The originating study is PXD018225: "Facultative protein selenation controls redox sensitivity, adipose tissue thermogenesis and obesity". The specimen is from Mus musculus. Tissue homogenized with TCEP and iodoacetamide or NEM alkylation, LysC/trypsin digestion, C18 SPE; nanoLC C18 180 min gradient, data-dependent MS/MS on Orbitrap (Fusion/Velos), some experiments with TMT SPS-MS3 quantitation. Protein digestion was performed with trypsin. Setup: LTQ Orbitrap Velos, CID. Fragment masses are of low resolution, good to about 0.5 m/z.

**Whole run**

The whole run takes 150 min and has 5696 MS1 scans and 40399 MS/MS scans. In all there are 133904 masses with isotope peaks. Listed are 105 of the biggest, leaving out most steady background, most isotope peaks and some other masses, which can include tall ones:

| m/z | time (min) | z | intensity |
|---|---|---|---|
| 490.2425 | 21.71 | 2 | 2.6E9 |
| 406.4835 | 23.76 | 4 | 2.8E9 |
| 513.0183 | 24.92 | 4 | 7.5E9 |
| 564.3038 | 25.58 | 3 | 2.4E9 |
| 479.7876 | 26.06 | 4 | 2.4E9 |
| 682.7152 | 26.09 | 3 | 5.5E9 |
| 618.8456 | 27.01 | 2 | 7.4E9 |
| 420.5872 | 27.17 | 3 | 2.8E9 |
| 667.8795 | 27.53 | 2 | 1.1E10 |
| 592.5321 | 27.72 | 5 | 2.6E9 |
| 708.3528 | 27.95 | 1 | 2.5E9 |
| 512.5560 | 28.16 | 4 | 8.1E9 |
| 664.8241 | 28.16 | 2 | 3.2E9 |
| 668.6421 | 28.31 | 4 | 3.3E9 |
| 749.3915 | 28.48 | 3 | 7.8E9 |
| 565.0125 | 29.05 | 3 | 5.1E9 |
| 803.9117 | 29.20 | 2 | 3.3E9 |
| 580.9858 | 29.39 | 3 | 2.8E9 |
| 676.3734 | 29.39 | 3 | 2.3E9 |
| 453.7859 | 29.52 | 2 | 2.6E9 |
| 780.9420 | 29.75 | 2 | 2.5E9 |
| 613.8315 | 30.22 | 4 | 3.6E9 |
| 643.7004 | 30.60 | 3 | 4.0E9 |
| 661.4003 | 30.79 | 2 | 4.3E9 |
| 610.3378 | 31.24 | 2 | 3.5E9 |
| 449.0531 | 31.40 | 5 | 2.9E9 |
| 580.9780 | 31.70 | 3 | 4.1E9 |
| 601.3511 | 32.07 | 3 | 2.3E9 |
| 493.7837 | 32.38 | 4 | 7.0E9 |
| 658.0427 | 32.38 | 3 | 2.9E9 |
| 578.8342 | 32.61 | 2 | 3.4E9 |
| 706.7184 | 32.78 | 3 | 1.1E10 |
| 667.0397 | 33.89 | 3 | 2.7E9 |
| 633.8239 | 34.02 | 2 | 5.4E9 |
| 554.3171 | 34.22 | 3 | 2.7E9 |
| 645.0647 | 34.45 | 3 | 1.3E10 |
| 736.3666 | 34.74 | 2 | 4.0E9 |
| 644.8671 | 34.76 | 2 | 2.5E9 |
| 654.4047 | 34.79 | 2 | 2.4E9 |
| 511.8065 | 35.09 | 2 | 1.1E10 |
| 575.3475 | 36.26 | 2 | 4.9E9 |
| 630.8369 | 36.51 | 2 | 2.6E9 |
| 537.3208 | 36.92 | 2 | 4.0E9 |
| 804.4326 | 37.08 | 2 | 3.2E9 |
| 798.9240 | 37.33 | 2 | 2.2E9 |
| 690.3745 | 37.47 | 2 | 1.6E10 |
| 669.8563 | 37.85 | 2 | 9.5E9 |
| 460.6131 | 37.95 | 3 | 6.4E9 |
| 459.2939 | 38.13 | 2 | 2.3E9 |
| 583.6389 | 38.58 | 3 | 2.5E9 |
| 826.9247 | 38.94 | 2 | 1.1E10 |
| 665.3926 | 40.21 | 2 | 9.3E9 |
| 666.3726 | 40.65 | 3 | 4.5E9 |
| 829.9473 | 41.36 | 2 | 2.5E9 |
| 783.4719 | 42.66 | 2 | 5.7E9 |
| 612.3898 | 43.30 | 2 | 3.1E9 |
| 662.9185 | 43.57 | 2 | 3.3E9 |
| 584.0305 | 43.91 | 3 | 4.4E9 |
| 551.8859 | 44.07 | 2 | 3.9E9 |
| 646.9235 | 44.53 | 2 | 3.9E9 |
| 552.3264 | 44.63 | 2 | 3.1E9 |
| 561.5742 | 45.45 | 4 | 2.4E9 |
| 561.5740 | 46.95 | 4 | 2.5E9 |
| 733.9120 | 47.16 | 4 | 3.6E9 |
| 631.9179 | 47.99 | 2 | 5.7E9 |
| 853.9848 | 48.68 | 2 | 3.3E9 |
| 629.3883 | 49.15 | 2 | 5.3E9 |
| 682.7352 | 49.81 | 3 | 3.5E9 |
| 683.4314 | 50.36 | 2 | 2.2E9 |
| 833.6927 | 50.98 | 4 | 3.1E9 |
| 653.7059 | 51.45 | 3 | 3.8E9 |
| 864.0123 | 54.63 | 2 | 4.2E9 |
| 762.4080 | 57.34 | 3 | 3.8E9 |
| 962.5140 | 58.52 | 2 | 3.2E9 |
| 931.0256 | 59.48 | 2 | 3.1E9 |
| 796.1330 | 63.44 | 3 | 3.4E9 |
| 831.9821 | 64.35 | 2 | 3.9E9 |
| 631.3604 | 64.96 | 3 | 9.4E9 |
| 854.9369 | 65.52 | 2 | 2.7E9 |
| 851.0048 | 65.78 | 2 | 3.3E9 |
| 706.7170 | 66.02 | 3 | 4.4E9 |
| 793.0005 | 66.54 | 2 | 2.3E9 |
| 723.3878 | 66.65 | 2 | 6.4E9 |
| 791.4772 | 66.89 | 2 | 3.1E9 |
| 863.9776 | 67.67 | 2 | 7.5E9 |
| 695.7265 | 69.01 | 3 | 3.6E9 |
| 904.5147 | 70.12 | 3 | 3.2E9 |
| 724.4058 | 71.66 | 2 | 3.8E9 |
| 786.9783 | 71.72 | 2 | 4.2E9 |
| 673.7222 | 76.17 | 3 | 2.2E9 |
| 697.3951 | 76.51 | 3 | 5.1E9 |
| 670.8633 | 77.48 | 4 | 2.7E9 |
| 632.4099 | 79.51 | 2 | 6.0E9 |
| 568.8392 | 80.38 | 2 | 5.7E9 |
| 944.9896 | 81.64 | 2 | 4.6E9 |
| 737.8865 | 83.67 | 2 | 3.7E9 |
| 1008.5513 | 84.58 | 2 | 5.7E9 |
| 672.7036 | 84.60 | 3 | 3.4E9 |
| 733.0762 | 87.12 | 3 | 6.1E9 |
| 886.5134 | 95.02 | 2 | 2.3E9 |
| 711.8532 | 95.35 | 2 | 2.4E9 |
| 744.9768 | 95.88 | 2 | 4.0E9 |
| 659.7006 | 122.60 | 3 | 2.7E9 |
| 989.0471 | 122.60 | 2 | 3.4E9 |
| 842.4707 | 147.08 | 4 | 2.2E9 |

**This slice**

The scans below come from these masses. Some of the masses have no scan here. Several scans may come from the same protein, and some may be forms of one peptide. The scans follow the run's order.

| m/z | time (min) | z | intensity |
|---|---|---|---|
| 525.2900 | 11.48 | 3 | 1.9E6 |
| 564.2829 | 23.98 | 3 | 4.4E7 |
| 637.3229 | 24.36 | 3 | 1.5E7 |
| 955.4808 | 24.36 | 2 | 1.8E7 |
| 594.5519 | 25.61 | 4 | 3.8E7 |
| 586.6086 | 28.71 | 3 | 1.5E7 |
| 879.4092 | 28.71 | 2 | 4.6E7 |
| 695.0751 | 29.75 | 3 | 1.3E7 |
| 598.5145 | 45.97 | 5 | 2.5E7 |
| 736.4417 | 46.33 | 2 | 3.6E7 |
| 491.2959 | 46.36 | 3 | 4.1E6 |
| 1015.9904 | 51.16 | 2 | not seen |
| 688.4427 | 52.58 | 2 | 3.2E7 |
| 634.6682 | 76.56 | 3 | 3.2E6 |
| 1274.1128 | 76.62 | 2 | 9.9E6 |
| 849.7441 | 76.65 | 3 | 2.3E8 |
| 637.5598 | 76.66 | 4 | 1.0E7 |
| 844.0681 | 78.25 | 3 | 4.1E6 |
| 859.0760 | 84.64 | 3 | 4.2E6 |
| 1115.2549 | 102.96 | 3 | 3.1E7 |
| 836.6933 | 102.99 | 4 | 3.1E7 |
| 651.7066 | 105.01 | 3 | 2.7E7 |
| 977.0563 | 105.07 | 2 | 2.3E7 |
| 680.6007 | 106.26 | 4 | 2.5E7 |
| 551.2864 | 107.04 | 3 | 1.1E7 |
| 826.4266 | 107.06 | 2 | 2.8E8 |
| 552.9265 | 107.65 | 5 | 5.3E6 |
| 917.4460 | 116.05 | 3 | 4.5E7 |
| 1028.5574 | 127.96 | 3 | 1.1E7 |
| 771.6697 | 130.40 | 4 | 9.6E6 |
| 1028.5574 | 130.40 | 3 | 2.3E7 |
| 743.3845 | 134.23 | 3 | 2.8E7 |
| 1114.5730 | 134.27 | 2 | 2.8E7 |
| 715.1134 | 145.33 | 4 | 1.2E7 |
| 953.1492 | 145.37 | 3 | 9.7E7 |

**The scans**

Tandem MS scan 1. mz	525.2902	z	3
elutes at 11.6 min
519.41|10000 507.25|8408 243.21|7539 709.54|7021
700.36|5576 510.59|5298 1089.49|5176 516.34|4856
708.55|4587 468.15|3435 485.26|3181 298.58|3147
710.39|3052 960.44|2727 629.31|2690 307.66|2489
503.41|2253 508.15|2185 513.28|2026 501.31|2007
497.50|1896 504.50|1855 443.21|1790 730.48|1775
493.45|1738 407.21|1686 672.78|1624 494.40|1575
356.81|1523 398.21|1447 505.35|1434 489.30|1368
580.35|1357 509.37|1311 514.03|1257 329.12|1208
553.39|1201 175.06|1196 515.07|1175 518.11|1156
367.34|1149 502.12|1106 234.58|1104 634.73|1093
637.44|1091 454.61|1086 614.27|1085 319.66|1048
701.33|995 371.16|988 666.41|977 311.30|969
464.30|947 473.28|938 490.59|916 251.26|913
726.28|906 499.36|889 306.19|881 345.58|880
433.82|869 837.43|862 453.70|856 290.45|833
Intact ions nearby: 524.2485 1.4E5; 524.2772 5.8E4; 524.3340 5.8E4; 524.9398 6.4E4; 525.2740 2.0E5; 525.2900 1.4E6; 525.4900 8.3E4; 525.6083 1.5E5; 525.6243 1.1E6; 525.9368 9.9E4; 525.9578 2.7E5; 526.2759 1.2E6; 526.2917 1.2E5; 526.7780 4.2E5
Peak assignments:
* 175.06 = y1
* 243.21 = y4++
* 307.66 = y5++
* 371.16 = y3-NH3 or b2-NH3
* 407.21 = b6-H2O++
* 473.28 = a3 or y8++
* 485.26 = y4
* 501.31 = b3
* 519.41 = parent-H2O+++
* 614.27 = y5
* 629.31 = b4
* 637.44 = y11++
* 700.36 = b11++
* 726.28 = y6-NH3
* 730.48 = b5
* 960.44 = b7
* 1089.49 = b8
Best candidate: (+229.16)-ASLQTTEEPGRR - confident, 99%

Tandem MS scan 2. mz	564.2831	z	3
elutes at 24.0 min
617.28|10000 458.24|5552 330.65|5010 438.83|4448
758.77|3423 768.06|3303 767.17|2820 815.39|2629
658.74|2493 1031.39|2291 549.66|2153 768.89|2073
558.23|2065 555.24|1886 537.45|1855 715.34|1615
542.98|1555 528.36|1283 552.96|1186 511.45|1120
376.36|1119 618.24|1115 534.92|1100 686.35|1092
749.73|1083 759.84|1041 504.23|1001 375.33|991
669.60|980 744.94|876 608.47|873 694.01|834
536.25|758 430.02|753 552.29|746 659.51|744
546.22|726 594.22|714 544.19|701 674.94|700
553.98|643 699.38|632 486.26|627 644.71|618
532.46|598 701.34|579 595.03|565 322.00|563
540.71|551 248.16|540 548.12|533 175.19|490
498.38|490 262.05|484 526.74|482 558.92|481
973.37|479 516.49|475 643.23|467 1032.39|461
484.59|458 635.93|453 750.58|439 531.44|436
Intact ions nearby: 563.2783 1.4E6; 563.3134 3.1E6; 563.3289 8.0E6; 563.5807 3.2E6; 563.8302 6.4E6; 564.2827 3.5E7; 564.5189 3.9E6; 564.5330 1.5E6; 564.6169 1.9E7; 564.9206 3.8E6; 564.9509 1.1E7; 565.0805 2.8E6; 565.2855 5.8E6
Peak assignments:
* 175.19 = y1
* 262.05 = y2
* 330.65 = y5++
* 375.33 = y3
* 438.83 = y7++
* 458.24 = b2
* 486.26 = y4-H2O
* 504.23 = y4
* 558.23 = parent-H2O+++
* 594.22 = b7++
* 608.47 = y9-H2O++
* 617.28 = y9++
* 658.74 = b8++
* 674.94 = y10++
* 686.35 = b3
* 715.34 = b9++
* 758.77 = b10++
* 815.39 = b4
* 1031.39 = b6
* 1032.39 = b6 M+1
Best candidate: (+229.16)-LDC(+125.05)ETDREISR - confident, 99%

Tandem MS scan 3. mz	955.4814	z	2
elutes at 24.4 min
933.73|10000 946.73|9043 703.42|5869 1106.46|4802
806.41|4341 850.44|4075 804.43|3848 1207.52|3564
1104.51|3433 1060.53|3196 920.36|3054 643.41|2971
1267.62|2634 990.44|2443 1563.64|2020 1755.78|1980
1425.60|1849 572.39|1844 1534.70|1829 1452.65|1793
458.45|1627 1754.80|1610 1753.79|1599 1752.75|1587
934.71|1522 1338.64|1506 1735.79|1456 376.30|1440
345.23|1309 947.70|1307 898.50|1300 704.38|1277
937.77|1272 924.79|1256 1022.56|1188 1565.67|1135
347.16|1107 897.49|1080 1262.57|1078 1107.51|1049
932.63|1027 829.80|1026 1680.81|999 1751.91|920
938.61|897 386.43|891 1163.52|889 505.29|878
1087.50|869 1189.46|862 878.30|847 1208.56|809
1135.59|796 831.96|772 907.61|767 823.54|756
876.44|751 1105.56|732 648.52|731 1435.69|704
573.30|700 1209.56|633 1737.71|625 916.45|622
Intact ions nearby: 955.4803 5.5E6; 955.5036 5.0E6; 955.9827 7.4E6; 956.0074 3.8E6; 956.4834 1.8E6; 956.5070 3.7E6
Peak assignments:
* 347.16 = y3
* 386.43 = b2
* 648.52 = b4
* 850.44 = b6
* 946.73 = parent-H2O++
* 1022.56 = b8
* 1060.53 = y10
* 1135.59 = b9
* 1262.57 = y12
* 1425.60 = y13
* 1563.64 = b13
* 1735.79 = b15
Best candidate: (+229.16)-GVVYSDTALQGQDGDR - confident, 99%

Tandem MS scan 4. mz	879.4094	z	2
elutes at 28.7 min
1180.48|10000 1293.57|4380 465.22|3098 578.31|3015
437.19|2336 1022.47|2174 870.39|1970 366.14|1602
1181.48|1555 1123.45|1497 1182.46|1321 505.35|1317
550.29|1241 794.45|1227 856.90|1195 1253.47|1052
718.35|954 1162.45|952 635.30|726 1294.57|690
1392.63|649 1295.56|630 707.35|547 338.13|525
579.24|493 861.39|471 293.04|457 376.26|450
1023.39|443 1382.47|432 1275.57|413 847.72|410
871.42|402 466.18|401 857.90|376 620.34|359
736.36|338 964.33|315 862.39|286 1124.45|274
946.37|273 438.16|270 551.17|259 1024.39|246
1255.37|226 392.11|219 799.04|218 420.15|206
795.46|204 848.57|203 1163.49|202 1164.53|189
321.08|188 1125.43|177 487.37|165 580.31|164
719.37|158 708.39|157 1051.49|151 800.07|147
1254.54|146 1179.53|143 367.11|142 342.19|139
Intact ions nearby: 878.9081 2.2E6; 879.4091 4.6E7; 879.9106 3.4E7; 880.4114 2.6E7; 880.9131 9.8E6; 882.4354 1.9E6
Peak assignments:
* 338.13 = a2
* 366.14 = b2
* 367.11 = b2 M+1
* 376.26 = y1
* 437.19 = a3
* 465.22 = b3
* 466.18 = b3 M+1
* 505.35 = y2
* 550.29 = a4
* 578.31 = b4
* 579.24 = b4 M+1
* 620.34 = y3
* 635.30 = b5
* 707.35 = y4
* 718.35 = b6-H2O
* 736.36 = b6
* 794.45 = y5
* 795.46 = y5 M+1
* 870.39 = parent-H2O++
* 946.37 = b7-H2O
* 964.33 = b7
* 1022.47 = y6
* 1051.49 = b8
* 1123.45 = y7
* 1124.45 = y7 M+1
* 1162.45 = y8-H2O
* 1180.48 = y8
* 1181.48 = y8 M+1
* 1253.47 = b10
* 1254.54 = b10 M+1
* 1275.57 = y9-H2O
* 1293.57 = y9
* 1294.57 = y9 M+1
* 1382.47 = b11
* 1392.63 = y10
Best candidate: C(+125.05)HVIGTC(+125.05)SSDEK(+229.16) - confident, 99%

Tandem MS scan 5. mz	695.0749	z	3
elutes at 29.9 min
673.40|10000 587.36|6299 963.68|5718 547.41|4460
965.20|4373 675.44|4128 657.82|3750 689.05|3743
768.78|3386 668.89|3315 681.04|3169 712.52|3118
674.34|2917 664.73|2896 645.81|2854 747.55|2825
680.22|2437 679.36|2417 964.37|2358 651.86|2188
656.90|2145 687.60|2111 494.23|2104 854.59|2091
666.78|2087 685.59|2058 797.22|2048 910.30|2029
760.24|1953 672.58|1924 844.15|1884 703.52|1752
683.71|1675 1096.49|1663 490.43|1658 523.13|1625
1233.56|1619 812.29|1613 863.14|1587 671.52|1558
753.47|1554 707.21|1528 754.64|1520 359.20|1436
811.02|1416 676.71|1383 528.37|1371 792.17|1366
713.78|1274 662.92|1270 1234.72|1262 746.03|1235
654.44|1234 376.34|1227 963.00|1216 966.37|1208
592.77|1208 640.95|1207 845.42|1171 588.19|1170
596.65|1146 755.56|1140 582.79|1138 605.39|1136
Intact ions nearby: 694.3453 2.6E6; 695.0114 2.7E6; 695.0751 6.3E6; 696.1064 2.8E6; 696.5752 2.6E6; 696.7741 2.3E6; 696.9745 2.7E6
Peak assignments:
* 376.34 = y1
* 490.43 = y2
* 523.13 = b6++
* 547.41 = y3
* 587.36 = b7++
* 605.39 = y9++
* 668.89 = b8++
* 689.05 = parent-H2O+++
* 703.52 = b9-H2O++
* 712.52 = b9++
* 747.55 = y5
* 768.78 = b10++
* 863.14 = y12++
* 1096.49 = y8
Best candidate: (+229.16)-EK(+229.16)GTLGEYSLGNK(+229.16) - confident, 99%

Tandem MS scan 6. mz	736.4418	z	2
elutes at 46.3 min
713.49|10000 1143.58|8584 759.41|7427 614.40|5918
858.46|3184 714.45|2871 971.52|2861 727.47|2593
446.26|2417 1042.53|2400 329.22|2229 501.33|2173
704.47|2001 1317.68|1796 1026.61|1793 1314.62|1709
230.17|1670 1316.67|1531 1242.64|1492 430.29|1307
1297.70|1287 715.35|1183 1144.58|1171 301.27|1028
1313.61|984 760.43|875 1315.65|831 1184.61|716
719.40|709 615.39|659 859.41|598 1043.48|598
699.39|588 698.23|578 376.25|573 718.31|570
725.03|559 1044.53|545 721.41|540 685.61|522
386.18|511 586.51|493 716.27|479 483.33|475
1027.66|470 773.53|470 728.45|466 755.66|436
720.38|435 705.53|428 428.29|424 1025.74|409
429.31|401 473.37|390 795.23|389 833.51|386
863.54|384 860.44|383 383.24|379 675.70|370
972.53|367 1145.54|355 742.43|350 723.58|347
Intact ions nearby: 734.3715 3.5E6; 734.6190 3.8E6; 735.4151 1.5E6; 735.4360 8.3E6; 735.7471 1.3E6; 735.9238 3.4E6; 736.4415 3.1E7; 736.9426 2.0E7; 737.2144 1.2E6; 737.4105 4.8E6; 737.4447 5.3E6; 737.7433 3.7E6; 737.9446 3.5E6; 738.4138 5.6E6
Peak assignments:
* 301.27 = a1
* 329.22 = b1
* 428.29 = y4-H2O
* 430.29 = b2
* 446.26 = y4
* 473.37 = a3
* 483.33 = b3-H2O
* 501.33 = b3
* 586.51 = a4
* 614.40 = b4
* 615.39 = b4 M+1
* 685.61 = a5
* 713.49 = b5
* 714.45 = b5 M+1
* 727.47 = parent-H2O++
* 742.43 = y7-NH3
* 759.41 = y7
* 760.43 = y7 M+1
* 858.46 = y8
* 859.41 = y8 M+1
* 971.52 = y9
* 972.53 = y9 M+1
* 1026.61 = b8
* 1027.66 = b8 M+1
* 1042.53 = y10
* 1043.48 = y10 M+1
* 1143.58 = y11
* 1144.58 = y11 M+1
* 1184.61 = b10
* 1297.70 = b11
Best candidate: (+229.16)-VTALVPSESAIR - confident, 99%

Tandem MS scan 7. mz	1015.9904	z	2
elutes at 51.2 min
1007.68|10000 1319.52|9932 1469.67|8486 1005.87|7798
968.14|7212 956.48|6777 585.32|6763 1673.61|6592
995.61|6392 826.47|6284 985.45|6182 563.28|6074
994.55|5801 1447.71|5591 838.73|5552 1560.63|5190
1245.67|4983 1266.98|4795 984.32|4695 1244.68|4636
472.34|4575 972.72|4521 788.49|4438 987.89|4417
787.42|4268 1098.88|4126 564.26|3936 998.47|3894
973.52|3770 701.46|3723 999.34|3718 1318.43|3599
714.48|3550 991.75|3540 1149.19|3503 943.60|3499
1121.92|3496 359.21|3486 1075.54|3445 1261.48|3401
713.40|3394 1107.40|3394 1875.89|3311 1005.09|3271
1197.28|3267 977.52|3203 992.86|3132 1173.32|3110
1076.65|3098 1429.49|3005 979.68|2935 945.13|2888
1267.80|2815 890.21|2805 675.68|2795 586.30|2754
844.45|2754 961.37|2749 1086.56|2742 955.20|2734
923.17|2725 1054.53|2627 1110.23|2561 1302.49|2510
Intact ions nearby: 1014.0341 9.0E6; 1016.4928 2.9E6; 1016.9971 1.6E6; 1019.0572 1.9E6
Peak assignments:
* 359.21 = b1
* 472.34 = b2
* 563.28 = y4
* 585.32 = b3
* 586.30 = b3 M+1
* 713.40 = b4
* 956.48 = b7
* 1075.54 = y8
* 1261.48 = y10
* 1318.43 = y11
Best candidate: (+229.16)-ELIQGGEYFSDEQMR - confident, 99%

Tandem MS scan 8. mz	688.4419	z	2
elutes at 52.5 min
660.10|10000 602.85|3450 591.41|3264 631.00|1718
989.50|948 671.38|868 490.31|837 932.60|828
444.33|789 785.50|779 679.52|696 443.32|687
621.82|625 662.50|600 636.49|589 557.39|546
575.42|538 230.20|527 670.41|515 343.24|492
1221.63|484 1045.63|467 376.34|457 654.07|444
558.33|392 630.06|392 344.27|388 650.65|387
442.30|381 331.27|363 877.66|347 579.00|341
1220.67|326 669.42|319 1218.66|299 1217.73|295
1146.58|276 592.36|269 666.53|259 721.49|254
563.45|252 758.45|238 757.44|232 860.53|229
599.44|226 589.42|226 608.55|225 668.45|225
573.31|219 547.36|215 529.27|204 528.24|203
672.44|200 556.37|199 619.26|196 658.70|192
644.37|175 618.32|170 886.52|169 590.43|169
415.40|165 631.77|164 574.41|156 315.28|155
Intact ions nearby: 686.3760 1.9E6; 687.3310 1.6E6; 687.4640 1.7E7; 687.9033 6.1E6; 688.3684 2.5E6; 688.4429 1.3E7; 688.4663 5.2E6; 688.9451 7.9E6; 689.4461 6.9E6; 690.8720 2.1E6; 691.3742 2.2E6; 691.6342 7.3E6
Peak assignments:
* 331.27 = b1
* 376.34 = y1
* 444.33 = b2
* 490.31 = y2
* 563.45 = a3
* 573.31 = b3-H2O
* 589.42 = y3
* 591.41 = b3
* 592.36 = b3 M+1
* 662.50 = a4
* 668.45 = y4-H2O
* 669.42 = y4-NH3
* 679.52 = parent-H2O++
* 785.50 = y5
* 886.52 = b6
* 932.60 = y6
* 1045.63 = y7
Best candidate: (+229.16)-TLFVPVNK(+229.16) - confident, 99%

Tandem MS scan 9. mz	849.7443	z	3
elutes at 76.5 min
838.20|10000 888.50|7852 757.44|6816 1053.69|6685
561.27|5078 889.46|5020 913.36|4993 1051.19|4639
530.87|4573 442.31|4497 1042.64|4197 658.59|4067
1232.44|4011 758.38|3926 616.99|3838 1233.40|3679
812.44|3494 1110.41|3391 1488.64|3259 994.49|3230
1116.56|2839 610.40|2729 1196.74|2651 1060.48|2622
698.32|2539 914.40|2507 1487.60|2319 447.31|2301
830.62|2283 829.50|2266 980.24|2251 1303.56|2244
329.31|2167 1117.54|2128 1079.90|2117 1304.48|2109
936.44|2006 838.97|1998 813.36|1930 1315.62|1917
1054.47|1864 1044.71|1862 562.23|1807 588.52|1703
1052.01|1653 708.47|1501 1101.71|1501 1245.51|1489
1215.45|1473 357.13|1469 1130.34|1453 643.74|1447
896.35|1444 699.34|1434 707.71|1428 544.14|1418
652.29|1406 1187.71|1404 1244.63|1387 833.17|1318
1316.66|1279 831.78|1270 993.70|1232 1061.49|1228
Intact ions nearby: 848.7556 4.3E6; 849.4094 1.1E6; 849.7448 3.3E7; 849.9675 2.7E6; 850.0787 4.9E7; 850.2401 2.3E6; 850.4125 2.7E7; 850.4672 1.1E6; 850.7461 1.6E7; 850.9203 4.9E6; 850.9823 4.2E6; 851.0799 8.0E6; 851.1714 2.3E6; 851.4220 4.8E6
Peak assignments:
* 329.31 = b1
* 442.31 = b2
* 447.31 = y5
* 530.87 = y10++
* 561.27 = y6
* 562.23 = y6 M+1
* 588.52 = y11++
* 610.40 = b4
* 616.99 = y12++
* 652.29 = y13++
* 698.32 = y7
* 699.34 = y7 M+1
* 757.44 = b5
* 758.38 = b5 M+1
* 812.44 = y8
* 813.36 = y8 M+1
* 830.62 = y15++
* 888.50 = b6
* 889.46 = b6 M+1
* 896.35 = y9-NH3 or y16++
* 913.36 = y9
* 914.40 = y9 M+1
* 1051.19 = b16++
* 1053.69 = y19++
* 1060.48 = y10
* 1061.49 = y10 M+1
* 1079.90 = b17++
* 1110.41 = y20++
* 1116.56 = b7
* 1117.54 = b7 M+1
* 1130.34 = b18++
* 1232.44 = y12
* 1233.40 = y12 M+1
* 1244.63 = b8
* 1303.56 = y13
* 1304.48 = y13 M+1
* 1315.62 = b9
* 1316.66 = b9 M+1
* 1487.60 = b11
Best candidate: (+229.16)-VIPAFMC(+125.05)QAGDFTNHNGTGGR - confident, 99%

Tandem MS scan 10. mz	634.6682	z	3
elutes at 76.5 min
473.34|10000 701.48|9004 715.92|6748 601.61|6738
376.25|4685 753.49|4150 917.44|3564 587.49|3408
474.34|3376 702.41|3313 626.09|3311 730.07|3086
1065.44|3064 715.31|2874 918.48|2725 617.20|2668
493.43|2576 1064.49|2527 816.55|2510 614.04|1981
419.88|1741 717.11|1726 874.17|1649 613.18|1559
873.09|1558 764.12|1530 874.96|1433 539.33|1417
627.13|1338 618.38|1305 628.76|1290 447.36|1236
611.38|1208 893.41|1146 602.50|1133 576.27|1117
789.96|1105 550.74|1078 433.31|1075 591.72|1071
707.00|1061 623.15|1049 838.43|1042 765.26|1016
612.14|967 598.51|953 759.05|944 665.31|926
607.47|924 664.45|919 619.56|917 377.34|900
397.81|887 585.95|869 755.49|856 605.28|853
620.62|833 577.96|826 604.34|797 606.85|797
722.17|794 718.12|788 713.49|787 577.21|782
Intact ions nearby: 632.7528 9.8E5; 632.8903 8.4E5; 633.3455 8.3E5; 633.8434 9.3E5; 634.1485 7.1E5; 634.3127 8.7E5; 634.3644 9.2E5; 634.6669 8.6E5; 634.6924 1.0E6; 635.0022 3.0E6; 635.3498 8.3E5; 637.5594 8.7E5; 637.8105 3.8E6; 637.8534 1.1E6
Peak assignments:
* 376.25 = y1
* 377.34 = y1 M+1
* 419.88 = y4++
* 473.34 = y2
* 474.34 = y2 M+1
* 493.43 = y5++
* 576.27 = a3
* 601.61 = b8++
* 604.34 = b3
* 628.76 = parent-H2O+++
* 701.48 = y3
* 702.41 = y3 M+1
* 715.31 = b9++
* 764.12 = b10++
* 838.43 = y4
* 917.44 = b6
* 1064.49 = b7
Best candidate: (+229.16)-MWGLAEFHC(+125.05)PK(+229.16) - confident, 99%

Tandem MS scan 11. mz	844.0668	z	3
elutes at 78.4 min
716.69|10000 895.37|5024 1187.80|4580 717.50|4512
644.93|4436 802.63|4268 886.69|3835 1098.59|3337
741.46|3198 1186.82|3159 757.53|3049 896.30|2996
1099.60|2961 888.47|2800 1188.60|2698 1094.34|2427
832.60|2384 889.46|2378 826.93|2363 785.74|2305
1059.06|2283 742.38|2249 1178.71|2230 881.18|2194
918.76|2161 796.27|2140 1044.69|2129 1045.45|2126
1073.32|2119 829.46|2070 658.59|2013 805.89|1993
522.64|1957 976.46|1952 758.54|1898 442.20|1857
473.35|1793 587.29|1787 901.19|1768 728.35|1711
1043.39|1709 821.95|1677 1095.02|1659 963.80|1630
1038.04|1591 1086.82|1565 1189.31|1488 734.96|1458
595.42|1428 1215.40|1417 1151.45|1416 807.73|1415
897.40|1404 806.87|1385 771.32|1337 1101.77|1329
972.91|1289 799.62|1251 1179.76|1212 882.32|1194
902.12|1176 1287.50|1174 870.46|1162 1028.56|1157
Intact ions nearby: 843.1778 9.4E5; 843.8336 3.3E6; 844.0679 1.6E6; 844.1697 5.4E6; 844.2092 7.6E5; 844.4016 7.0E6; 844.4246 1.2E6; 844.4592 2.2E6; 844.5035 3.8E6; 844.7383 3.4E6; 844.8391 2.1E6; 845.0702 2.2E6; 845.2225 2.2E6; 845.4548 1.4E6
Peak assignments: none made
Best candidate: not identified

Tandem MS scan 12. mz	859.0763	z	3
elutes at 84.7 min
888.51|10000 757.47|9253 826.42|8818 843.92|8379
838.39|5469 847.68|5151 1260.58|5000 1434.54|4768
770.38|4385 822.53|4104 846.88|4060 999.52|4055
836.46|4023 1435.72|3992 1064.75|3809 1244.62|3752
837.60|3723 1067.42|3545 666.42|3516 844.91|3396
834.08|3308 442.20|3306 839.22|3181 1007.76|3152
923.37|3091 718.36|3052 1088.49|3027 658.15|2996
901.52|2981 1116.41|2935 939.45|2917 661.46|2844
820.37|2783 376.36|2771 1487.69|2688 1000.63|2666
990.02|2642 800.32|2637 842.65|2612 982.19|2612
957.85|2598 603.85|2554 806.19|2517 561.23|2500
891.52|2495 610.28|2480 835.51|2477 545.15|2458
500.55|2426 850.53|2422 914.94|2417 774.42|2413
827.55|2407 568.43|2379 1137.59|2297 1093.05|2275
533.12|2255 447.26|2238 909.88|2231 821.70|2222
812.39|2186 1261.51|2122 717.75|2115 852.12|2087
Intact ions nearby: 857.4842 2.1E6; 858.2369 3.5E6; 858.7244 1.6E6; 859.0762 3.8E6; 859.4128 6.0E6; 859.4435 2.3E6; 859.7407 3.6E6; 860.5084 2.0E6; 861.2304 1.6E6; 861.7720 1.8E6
Relative to scan 9, this peptide measures about 28.00 Da heavier. The peaks in common include scan 9's b4, b5, b6, b8, b11, y5, y6 and y8. Moved by the same mass, divided by the ion's charge: scan 9's b16++ to 1064.75, y10 to 1088.49, y10++ to 545.15, y12 to 1260.58, y13++ to 666.42.
Peak assignments:
* 442.20 = b2
* 447.26 = y5
* 545.15 = y10++
* 561.23 = y6
* 610.28 = b4
* 666.42 = y13++
* 757.47 = b5
* 812.39 = y8
* 835.51 = y15-H2O++
* 888.51 = b6
* 909.88 = y16++
* 939.45 = b14++
* 1007.76 = b15++
* 1064.75 = b16++
* 1067.42 = y19++
* 1088.49 = y10
* 1244.62 = b8
* 1260.58 = y12
* 1261.51 = y12 M+1
* 1487.69 = b11
Best candidate: (+229.16)-VIPAFMC(+125.05)QAGDFT(+27.99)NHNGTGGR - fairly confident, 90%

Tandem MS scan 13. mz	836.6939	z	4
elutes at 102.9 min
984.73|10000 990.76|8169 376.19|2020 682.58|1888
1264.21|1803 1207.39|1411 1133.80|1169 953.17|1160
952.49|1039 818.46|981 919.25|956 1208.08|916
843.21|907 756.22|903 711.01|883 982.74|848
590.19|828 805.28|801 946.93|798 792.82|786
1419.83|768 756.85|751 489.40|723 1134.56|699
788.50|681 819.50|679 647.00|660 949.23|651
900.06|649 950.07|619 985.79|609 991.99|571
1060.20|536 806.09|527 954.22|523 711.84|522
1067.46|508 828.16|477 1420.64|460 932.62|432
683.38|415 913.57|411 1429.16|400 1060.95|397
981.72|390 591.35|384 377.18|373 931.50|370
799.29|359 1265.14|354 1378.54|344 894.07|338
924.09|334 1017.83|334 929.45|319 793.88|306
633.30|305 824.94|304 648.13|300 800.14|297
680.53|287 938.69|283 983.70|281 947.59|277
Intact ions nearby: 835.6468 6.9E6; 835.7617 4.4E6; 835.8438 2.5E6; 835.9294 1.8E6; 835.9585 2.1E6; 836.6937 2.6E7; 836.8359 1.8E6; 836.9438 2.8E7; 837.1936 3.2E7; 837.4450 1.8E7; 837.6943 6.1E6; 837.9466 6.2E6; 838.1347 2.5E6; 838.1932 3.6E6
Peak assignments:
* 376.19 = y1
* 377.18 = y1 M+1
* 489.40 = y2
* 590.19 = y3 or b10++
* 647.00 = b11++
* 682.58 = b12++
* 711.01 = b13++
* 818.46 = y4
* 913.57 = y5-H2O
* 924.09 = b17++
* 931.50 = y5
* 952.49 = b18++
* 990.76 = y15++
* 1060.20 = b20++
* 1133.80 = b21++
* 1207.39 = b22++
Best candidate: (+229.16)-HVGPGVLSMANAGPNTNGSQFFIC(+125.05)TIK(+229.16) - confident, 99%

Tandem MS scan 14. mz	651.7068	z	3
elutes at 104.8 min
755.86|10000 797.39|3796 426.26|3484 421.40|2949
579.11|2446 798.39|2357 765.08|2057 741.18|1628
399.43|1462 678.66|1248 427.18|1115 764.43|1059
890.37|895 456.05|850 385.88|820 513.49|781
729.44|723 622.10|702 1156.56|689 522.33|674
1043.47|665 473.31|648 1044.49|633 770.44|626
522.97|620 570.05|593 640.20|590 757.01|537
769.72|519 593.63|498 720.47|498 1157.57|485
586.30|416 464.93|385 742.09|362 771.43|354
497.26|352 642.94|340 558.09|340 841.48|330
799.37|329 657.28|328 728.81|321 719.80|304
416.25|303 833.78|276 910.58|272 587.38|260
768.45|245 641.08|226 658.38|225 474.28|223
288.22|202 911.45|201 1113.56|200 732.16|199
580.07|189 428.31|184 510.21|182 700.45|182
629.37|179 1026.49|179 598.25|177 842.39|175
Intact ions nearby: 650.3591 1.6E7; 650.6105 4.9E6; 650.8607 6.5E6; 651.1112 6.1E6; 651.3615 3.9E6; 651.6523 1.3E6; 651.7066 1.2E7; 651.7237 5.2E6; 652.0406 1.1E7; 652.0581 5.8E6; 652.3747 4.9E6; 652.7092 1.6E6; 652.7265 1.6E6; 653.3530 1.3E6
Peak assignments:
* 288.22 = y2
* 385.88 = b5++
* 399.43 = y7++
* 416.25 = y3
* 421.40 = b6++
* 456.05 = y8++
* 473.31 = y4
* 474.28 = y4 M+1
* 522.33 = b8++
* 579.11 = b9++
* 657.28 = b4
* 741.18 = b12++
* 770.44 = b5
* 771.43 = b5 M+1
* 797.39 = y7
* 798.39 = y7 M+1
* 841.48 = b6
* 842.39 = b6 M+1
* 890.37 = b15++
* 910.58 = y8
* 1043.47 = b8
* 1156.56 = b9
* 1157.57 = b9 M+1
Best candidate: (+229.16)-NIEALASDLPNLGQLR - confident, 99%

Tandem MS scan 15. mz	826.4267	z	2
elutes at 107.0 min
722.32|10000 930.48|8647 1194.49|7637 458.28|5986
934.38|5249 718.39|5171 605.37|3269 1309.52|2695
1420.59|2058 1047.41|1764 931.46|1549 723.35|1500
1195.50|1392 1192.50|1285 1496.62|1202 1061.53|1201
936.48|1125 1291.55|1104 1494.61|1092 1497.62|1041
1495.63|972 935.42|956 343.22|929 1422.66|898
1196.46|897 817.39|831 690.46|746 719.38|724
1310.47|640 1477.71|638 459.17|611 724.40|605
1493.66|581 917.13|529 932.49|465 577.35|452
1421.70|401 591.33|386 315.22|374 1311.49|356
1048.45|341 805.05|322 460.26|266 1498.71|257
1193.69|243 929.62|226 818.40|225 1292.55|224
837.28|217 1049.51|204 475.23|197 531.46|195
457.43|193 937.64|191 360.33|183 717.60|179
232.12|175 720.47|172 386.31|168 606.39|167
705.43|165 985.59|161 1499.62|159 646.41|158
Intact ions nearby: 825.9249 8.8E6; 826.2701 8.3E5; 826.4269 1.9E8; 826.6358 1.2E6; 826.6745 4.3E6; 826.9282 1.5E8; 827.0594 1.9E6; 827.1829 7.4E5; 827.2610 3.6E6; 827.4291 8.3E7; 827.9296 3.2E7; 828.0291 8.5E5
Peak assignments:
* 232.12 = y2
* 315.22 = a1
* 343.22 = b1
* 458.28 = b2
* 459.17 = b2 M+1
* 460.26 = y4
* 577.35 = a3
* 591.33 = y5
* 605.37 = b3
* 606.39 = b3 M+1
* 690.46 = a4
* 718.39 = b4
* 719.38 = b4 M+1
* 722.32 = y6
* 723.35 = y6 M+1
* 817.39 = parent-H2O++
* 837.28 = y7
* 930.48 = b6
* 931.46 = b6 M+1
* 934.38 = y8
* 935.42 = y8 M+1
* 1047.41 = y9
* 1048.45 = y9 M+1
* 1061.53 = b7
* 1192.50 = b8
* 1193.69 = b8 M+1
* 1194.49 = y10
* 1195.50 = y10 M+1
* 1291.55 = b9 or y11-H2O
* 1309.52 = y11
* 1310.47 = y11 M+1
* 1420.59 = b10
* 1421.70 = b10 M+1
* 1477.71 = b11
Best candidate: (+229.16)-LDFLPDMMVEGR - confident, 99%

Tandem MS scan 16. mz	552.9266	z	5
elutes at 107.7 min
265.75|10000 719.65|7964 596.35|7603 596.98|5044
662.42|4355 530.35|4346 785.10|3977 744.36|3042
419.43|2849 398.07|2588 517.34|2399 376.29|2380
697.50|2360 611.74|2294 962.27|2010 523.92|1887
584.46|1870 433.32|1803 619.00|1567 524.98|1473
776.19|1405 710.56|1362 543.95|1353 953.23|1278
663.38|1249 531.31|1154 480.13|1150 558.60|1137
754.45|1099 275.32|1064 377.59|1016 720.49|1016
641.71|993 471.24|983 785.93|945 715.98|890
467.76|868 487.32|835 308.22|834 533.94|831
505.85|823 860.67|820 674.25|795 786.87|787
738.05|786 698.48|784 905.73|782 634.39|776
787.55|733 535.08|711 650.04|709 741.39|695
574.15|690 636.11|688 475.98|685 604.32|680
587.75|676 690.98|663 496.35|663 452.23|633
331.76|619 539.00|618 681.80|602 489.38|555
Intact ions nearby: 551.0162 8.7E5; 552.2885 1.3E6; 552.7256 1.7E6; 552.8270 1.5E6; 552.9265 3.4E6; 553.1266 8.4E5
Peak assignments:
* 265.75 = y3++
* 376.29 = y1
* 419.43 = y6++
* 433.32 = y2
* 471.24 = b2
* 475.98 = y7++
* 530.35 = y3
* 531.31 = y3 M+1
* 584.46 = b3
* 596.35 = y10++
* 697.50 = b4
* 698.48 = b4 M+1
* 710.56 = b13-H2O++ or y13-NH3++
* 719.65 = b13++
* 754.45 = b5
* 776.19 = b14-H2O++
* 785.10 = b14++
* 905.73 = b17++
* 953.23 = b18-H2O++
* 962.27 = b18++
Best candidate: (+229.16)-QILLGPNTGLSGGMP(+15.99)GALPPLPGK(+229.16) as its M+1 isotope - fairly confident, 90%

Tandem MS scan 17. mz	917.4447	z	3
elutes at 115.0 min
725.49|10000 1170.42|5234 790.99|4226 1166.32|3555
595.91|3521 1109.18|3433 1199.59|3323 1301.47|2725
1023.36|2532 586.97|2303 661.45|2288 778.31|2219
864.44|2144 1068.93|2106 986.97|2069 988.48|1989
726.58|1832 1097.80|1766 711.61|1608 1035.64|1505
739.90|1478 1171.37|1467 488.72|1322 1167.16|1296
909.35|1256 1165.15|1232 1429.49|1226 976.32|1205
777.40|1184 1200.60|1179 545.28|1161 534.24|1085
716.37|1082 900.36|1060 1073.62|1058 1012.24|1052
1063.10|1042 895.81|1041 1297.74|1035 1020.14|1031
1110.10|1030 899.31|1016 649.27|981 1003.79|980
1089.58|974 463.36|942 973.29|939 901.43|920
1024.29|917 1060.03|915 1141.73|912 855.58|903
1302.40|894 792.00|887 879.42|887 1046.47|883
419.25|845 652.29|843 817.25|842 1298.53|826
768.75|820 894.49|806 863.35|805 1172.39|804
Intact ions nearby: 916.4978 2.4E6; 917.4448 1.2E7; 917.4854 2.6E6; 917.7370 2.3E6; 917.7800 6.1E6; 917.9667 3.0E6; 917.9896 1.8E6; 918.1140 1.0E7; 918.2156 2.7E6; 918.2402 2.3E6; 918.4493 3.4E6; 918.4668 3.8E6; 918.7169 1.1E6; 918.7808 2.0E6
Peak assignments:
* 419.25 = y3
* 488.72 = b4++
* 534.24 = y4
* 545.28 = b5++
* 595.91 = b6++
* 649.27 = y5
* 661.45 = b7++
* 725.49 = b8++
* 778.31 = y6
* 790.99 = b9++
* 855.58 = b10-H2O++
* 864.44 = b10++
* 909.35 = y7
* 986.97 = b12++
* 1023.36 = y8
* 1024.29 = y8 M+1
* 1089.58 = b5
* 1109.18 = b14++
* 1166.32 = b15++
* 1170.42 = y9
* 1171.37 = y9 M+1
* 1301.47 = y10
* 1302.40 = y10 M+1
* 1429.49 = y11
Best candidate: (+229.16)-K(+229.16)MEELTMQMFNMEDDMLR - confident, 99%

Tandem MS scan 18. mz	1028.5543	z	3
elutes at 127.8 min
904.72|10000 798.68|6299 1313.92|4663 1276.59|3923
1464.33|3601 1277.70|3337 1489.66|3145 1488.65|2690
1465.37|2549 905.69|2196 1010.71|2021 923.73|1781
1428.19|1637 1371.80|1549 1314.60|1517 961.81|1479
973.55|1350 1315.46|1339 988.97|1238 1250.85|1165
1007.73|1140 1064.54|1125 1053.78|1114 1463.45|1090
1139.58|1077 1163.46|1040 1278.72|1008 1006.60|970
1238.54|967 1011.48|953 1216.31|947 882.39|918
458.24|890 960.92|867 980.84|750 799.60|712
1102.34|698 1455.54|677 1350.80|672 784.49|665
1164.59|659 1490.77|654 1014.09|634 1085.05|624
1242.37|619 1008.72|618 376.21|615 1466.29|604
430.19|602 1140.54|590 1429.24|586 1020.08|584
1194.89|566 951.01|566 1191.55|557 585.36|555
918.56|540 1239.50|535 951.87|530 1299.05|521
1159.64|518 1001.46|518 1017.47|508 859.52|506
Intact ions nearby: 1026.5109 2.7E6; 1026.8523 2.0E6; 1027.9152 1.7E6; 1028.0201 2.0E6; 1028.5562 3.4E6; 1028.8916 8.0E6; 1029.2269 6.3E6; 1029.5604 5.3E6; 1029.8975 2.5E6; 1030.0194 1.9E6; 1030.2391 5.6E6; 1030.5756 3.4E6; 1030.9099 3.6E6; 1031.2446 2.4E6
Peak assignments:
* 430.19 = a1
* 458.24 = b1
* 798.68 = b9++
* 882.39 = b4
* 904.72 = b11++
* 923.73 = y14++
* 960.92 = b12++
* 973.55 = y15++
* 1001.46 = b13-H2O++
* 1010.71 = b13++
* 1064.54 = y9
* 1139.58 = b7
* 1140.54 = b7 M+1
* 1163.46 = y10
* 1164.59 = y10 M+1
* 1238.54 = b8
* 1239.50 = b8 M+1
* 1250.85 = b17++
* 1276.59 = y11
* 1277.70 = y11 M+1
* 1313.92 = y21++
* 1314.60 = b18++
* 1455.54 = b21++
* 1488.65 = y13
Best candidate: (+229.16)-C(+125.05)PVC(+125.05)TGVVK(+229.16)PDIVFFGEQLPAR - confident, 99%

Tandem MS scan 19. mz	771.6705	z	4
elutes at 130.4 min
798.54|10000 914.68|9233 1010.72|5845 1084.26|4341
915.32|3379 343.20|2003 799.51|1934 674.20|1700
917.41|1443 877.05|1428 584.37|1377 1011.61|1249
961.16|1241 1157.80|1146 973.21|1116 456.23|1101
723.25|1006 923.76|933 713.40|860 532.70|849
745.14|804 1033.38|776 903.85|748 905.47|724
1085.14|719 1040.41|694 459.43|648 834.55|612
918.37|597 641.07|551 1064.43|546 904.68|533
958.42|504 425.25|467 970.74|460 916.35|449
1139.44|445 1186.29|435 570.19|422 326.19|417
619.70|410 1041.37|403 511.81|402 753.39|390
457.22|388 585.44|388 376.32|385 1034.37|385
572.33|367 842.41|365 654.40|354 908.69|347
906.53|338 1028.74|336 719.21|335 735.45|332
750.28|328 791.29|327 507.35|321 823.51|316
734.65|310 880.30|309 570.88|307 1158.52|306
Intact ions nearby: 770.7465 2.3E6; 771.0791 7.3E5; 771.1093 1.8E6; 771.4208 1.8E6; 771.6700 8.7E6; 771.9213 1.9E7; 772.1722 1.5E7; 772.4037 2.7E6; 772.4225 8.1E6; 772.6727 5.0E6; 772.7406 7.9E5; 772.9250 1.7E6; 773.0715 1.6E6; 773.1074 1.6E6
Same neutral mass as scan 18, at another charge, but 3 min later. Shared peaks include scan 18's b7, b9++, b12++, b13++, y14++ and y15++.
Peak assignments:
* 326.19 = y3-NH3
* 343.20 = y3
* 456.23 = y4
* 457.22 = y4 M+1
* 532.70 = y9++
* 584.37 = y5
* 585.44 = y5 M+1
* 654.40 = b3
* 713.40 = y6
* 745.14 = y13++
* 753.39 = y7-NH3
* 798.54 = b9++
* 914.68 = y14-H2O++
* 917.41 = y8
* 918.37 = y8 M+1
* 923.76 = y14++
* 961.16 = b12++
* 973.21 = y15++
* 1010.72 = b13++
* 1040.41 = b6
* 1041.37 = b6 M+1
* 1084.26 = b14++
* 1139.44 = b7
* 1157.80 = b15++
* 1186.29 = b16++
Best candidate: (+229.16)-C(+125.05)PVC(+125.05)TGVVK(+229.16)PDIVFFGEQLPAR - confident, 99%

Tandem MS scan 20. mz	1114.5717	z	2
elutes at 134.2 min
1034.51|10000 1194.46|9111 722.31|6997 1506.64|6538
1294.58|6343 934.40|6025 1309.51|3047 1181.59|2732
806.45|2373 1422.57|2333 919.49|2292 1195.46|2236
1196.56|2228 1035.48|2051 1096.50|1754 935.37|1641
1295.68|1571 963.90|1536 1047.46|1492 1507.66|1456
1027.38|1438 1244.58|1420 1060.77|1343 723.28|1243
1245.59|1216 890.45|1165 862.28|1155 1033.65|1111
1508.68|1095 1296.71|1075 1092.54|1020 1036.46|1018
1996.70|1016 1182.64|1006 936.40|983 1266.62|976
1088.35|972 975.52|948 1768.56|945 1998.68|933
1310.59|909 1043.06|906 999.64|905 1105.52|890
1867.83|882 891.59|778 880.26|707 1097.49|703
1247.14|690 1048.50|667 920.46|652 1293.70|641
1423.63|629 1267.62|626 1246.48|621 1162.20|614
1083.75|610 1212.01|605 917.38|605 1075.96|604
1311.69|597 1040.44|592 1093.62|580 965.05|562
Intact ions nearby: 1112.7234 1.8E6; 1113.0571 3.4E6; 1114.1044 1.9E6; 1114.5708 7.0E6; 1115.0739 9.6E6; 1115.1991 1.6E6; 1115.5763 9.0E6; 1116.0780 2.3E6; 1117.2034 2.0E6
Against scan 15, this peptide measures about 576.29 Da heavier. The peaks in common include that scan's y6, y8, y9, y10 and y11. Moved by the same mass: scan 15's b1 to 919.49 (b6 here), b2 to 1034.51 (b7 here), b3 to 1181.59 (b8 here), b4 to 1294.58 (b9 here), b6 to 1506.64 (b11 here).
Peak assignments:
* 722.31 = y6
* 723.28 = y6 M+1
* 806.45 = b5
* 890.45 = y13++
* 917.38 = y8-NH3
* 919.49 = b6
* 920.46 = b6 M+1
* 934.40 = y8
* 935.37 = y8 M+1
* 963.90 = y14++
* 999.64 = y15++
* 1034.51 = b7
* 1035.48 = b7 M+1
* 1043.06 = y16++
* 1047.46 = y9
* 1048.50 = y9 M+1
* 1105.52 = parent-H2O++
* 1181.59 = b8
* 1182.64 = b8 M+1
* 1194.46 = y10
* 1195.46 = y10 M+1
* 1294.58 = b9
* 1295.68 = b9 M+1
* 1309.51 = y11
* 1310.59 = y11 M+1
* 1422.57 = y12
* 1423.63 = y12 M+1
* 1506.64 = b11
* 1507.66 = b11 M+1
* 1867.83 = b14
Best candidate: (+42.01)-TSAFK(+229.16)LDFLPDMMVEGR - confident, 99%

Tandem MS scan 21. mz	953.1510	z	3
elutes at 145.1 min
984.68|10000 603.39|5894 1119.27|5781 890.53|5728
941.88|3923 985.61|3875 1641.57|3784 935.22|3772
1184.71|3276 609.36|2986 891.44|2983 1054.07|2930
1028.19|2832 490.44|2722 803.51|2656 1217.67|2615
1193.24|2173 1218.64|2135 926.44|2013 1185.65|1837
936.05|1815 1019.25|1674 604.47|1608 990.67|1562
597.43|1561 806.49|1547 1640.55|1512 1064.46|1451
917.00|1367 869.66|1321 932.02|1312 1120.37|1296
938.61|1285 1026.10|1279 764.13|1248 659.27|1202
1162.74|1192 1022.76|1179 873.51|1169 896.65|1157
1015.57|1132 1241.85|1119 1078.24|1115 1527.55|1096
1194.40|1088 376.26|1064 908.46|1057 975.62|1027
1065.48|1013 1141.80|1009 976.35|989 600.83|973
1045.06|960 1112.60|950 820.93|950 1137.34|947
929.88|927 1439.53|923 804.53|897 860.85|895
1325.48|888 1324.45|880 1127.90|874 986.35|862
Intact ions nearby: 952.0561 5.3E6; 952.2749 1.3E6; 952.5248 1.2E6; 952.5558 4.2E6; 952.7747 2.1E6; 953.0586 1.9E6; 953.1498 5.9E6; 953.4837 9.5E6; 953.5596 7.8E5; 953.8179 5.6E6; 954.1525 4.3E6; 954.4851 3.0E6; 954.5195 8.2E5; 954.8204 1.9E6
Peak assignments:
* 376.26 = y1
* 490.44 = y2
* 597.43 = b8++
* 603.39 = y3
* 604.47 = y3 M+1
* 609.36 = y9++
* 659.27 = b4
* 764.13 = b11++
* 803.51 = y5
* 804.53 = y5 M+1
* 806.49 = b5
* 820.93 = b12++
* 869.66 = b13++
* 873.51 = y6-NH3
* 890.53 = y6
* 891.44 = y6 M+1
* 935.22 = b14++
* 975.62 = b15-H2O++
* 984.68 = b15++
* 1028.19 = b16++
* 1064.46 = b7
* 1065.48 = b7 M+1
* 1119.27 = b18-H2O++
* 1127.90 = b18++
* 1184.71 = b19++
* 1217.67 = y9
* 1218.64 = y9 M+1
* 1241.85 = b20++
* 1324.45 = b9
* 1325.48 = b9 M+1
* 1439.53 = b10
* 1640.55 = b12
Best candidate: (+229.16)-NMALFEEEMDSNPMVSSLLNK(+229.16) - confident, 99%

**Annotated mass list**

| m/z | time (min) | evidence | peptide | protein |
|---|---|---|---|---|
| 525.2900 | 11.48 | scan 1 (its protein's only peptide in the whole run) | (+229.16)-ASLQTTEEPGRR | Mrap (rests on one peptide) |
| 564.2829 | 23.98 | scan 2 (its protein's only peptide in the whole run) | (+229.16)-LDC(+125.05)ETDREISR | Rab12 (rests on one peptide) |
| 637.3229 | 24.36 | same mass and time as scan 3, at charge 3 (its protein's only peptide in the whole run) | (+229.16)-GVVYSDTALQGQDGDR | Nradd (rests on one peptide) |
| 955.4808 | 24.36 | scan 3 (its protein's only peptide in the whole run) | (+229.16)-GVVYSDTALQGQDGDR | Nradd (rests on one peptide) |
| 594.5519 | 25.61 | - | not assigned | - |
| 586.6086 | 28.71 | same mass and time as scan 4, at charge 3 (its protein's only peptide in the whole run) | C(+125.05)HVIGTC(+125.05)SSDEK(+229.16) | Ptgr3 (rests on one peptide) |
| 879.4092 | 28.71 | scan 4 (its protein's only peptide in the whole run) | C(+125.05)HVIGTC(+125.05)SSDEK(+229.16) | Ptgr3 (rests on one peptide) |
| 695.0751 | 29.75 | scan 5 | (+229.16)-EK(+229.16)GTLGEYSLGNK(+229.16) | Ikbip |
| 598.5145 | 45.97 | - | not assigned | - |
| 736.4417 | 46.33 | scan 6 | (+229.16)-VTALVPSESAIR | Stab1 |
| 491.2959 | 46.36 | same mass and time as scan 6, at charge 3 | (+229.16)-VTALVPSESAIR | Stab1 |
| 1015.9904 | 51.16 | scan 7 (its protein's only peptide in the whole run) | (+229.16)-ELIQGGEYFSDEQMR | Ccdc97 (rests on one peptide) |
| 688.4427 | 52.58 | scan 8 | (+229.16)-TLFVPVNK(+229.16) | Stab1 |
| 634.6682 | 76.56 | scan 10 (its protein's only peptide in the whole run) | (+229.16)-MWGLAEFHC(+125.05)PK(+229.16) | Shfl (rests on one peptide) |
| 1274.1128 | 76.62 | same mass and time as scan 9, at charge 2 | (+229.16)-VIPAFMC(+125.05)QAGDFTNHNGTGGR | Ppif |
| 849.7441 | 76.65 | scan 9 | (+229.16)-VIPAFMC(+125.05)QAGDFTNHNGTGGR | Ppif |
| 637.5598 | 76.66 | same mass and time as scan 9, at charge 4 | (+229.16)-VIPAFMC(+125.05)QAGDFTNHNGTGGR | Ppif |
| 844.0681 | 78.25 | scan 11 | not assigned | - |
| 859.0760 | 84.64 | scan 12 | (+229.16)-VIPAFMC(+125.05)QAGDFT(+27.99)NHNGTGGR | Ppif |
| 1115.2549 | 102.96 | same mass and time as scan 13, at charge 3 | (+229.16)-HVGPGVLSMANAGPNTNGSQFFIC(+125.05)TIK(+229.16) | Ppif |
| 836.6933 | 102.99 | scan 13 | (+229.16)-HVGPGVLSMANAGPNTNGSQFFIC(+125.05)TIK(+229.16) | Ppif |
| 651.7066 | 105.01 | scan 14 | (+229.16)-NIEALASDLPNLGQLR | Stab1 |
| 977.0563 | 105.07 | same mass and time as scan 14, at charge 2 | (+229.16)-NIEALASDLPNLGQLR | Stab1 |
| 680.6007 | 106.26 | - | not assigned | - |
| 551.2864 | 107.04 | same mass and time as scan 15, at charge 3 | (+229.16)-LDFLPDMMVEGR | Celf2 |
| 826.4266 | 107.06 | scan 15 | (+229.16)-LDFLPDMMVEGR | Celf2 |
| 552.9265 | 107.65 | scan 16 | (+229.16)-QILLGPNTGLSGGMP(+15.99)GALPPLPGK(+229.16) as its M+1 isotope | Tomm22 |
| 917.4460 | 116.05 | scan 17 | (+229.16)-K(+229.16)MEELTMQMFNMEDDMLR | Ikbip |
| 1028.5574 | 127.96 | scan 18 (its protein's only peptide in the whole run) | (+229.16)-C(+125.05)PVC(+125.05)TGVVK(+229.16)PDIVFFGEQLPAR | Sirt3 (rests on one peptide) |
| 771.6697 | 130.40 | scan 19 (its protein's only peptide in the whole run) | (+229.16)-C(+125.05)PVC(+125.05)TGVVK(+229.16)PDIVFFGEQLPAR | Sirt3 (rests on one peptide) |
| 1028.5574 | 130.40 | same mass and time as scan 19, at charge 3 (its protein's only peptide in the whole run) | (+229.16)-C(+125.05)PVC(+125.05)TGVVK(+229.16)PDIVFFGEQLPAR | Sirt3 (rests on one peptide) |
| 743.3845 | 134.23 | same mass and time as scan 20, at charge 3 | (+42.01)-TSAFK(+229.16)LDFLPDMMVEGR | Celf2 |
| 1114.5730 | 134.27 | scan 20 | (+42.01)-TSAFK(+229.16)LDFLPDMMVEGR | Celf2 |
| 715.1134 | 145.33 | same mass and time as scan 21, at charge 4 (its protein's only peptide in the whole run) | (+229.16)-NMALFEEEMDSNPMVSSLLNK(+229.16) | Slc12a7 (rests on one peptide) |
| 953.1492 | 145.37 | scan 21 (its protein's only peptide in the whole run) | (+229.16)-NMALFEEEMDSNPMVSSLLNK(+229.16) | Slc12a7 (rests on one peptide) |

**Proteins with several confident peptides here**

- Scans 5 and 17: 2 peptides of Inhibitor of nuclear factor kappa-B kinase-interacting protein (Ikbip, Q9DBZ1). These scans cover residues 293-310 and 356-368 of its 373 residues.
- Scans 6, 8 and 14: 3 peptides of Stabilin-1 (Stab1, Q8R4Y4). These scans cover residues 1022-1033, 1803-1818 and 2367-2374 of its 2571 residues.
- Scans 9, 12 and 13: 2 peptides of Peptidyl-prolyl cis-trans isomerase F, mitochondrial (Ppif, Q99KR7). These scans cover residues 97-117 and 133-159 of its 206 residues.
- Scans 15 and 20: 2 peptides of CUGBP, Elav-like family member 2 (Celf2, A0AAA9WVX7). These scans cover residues 2-18 of its 519 residues.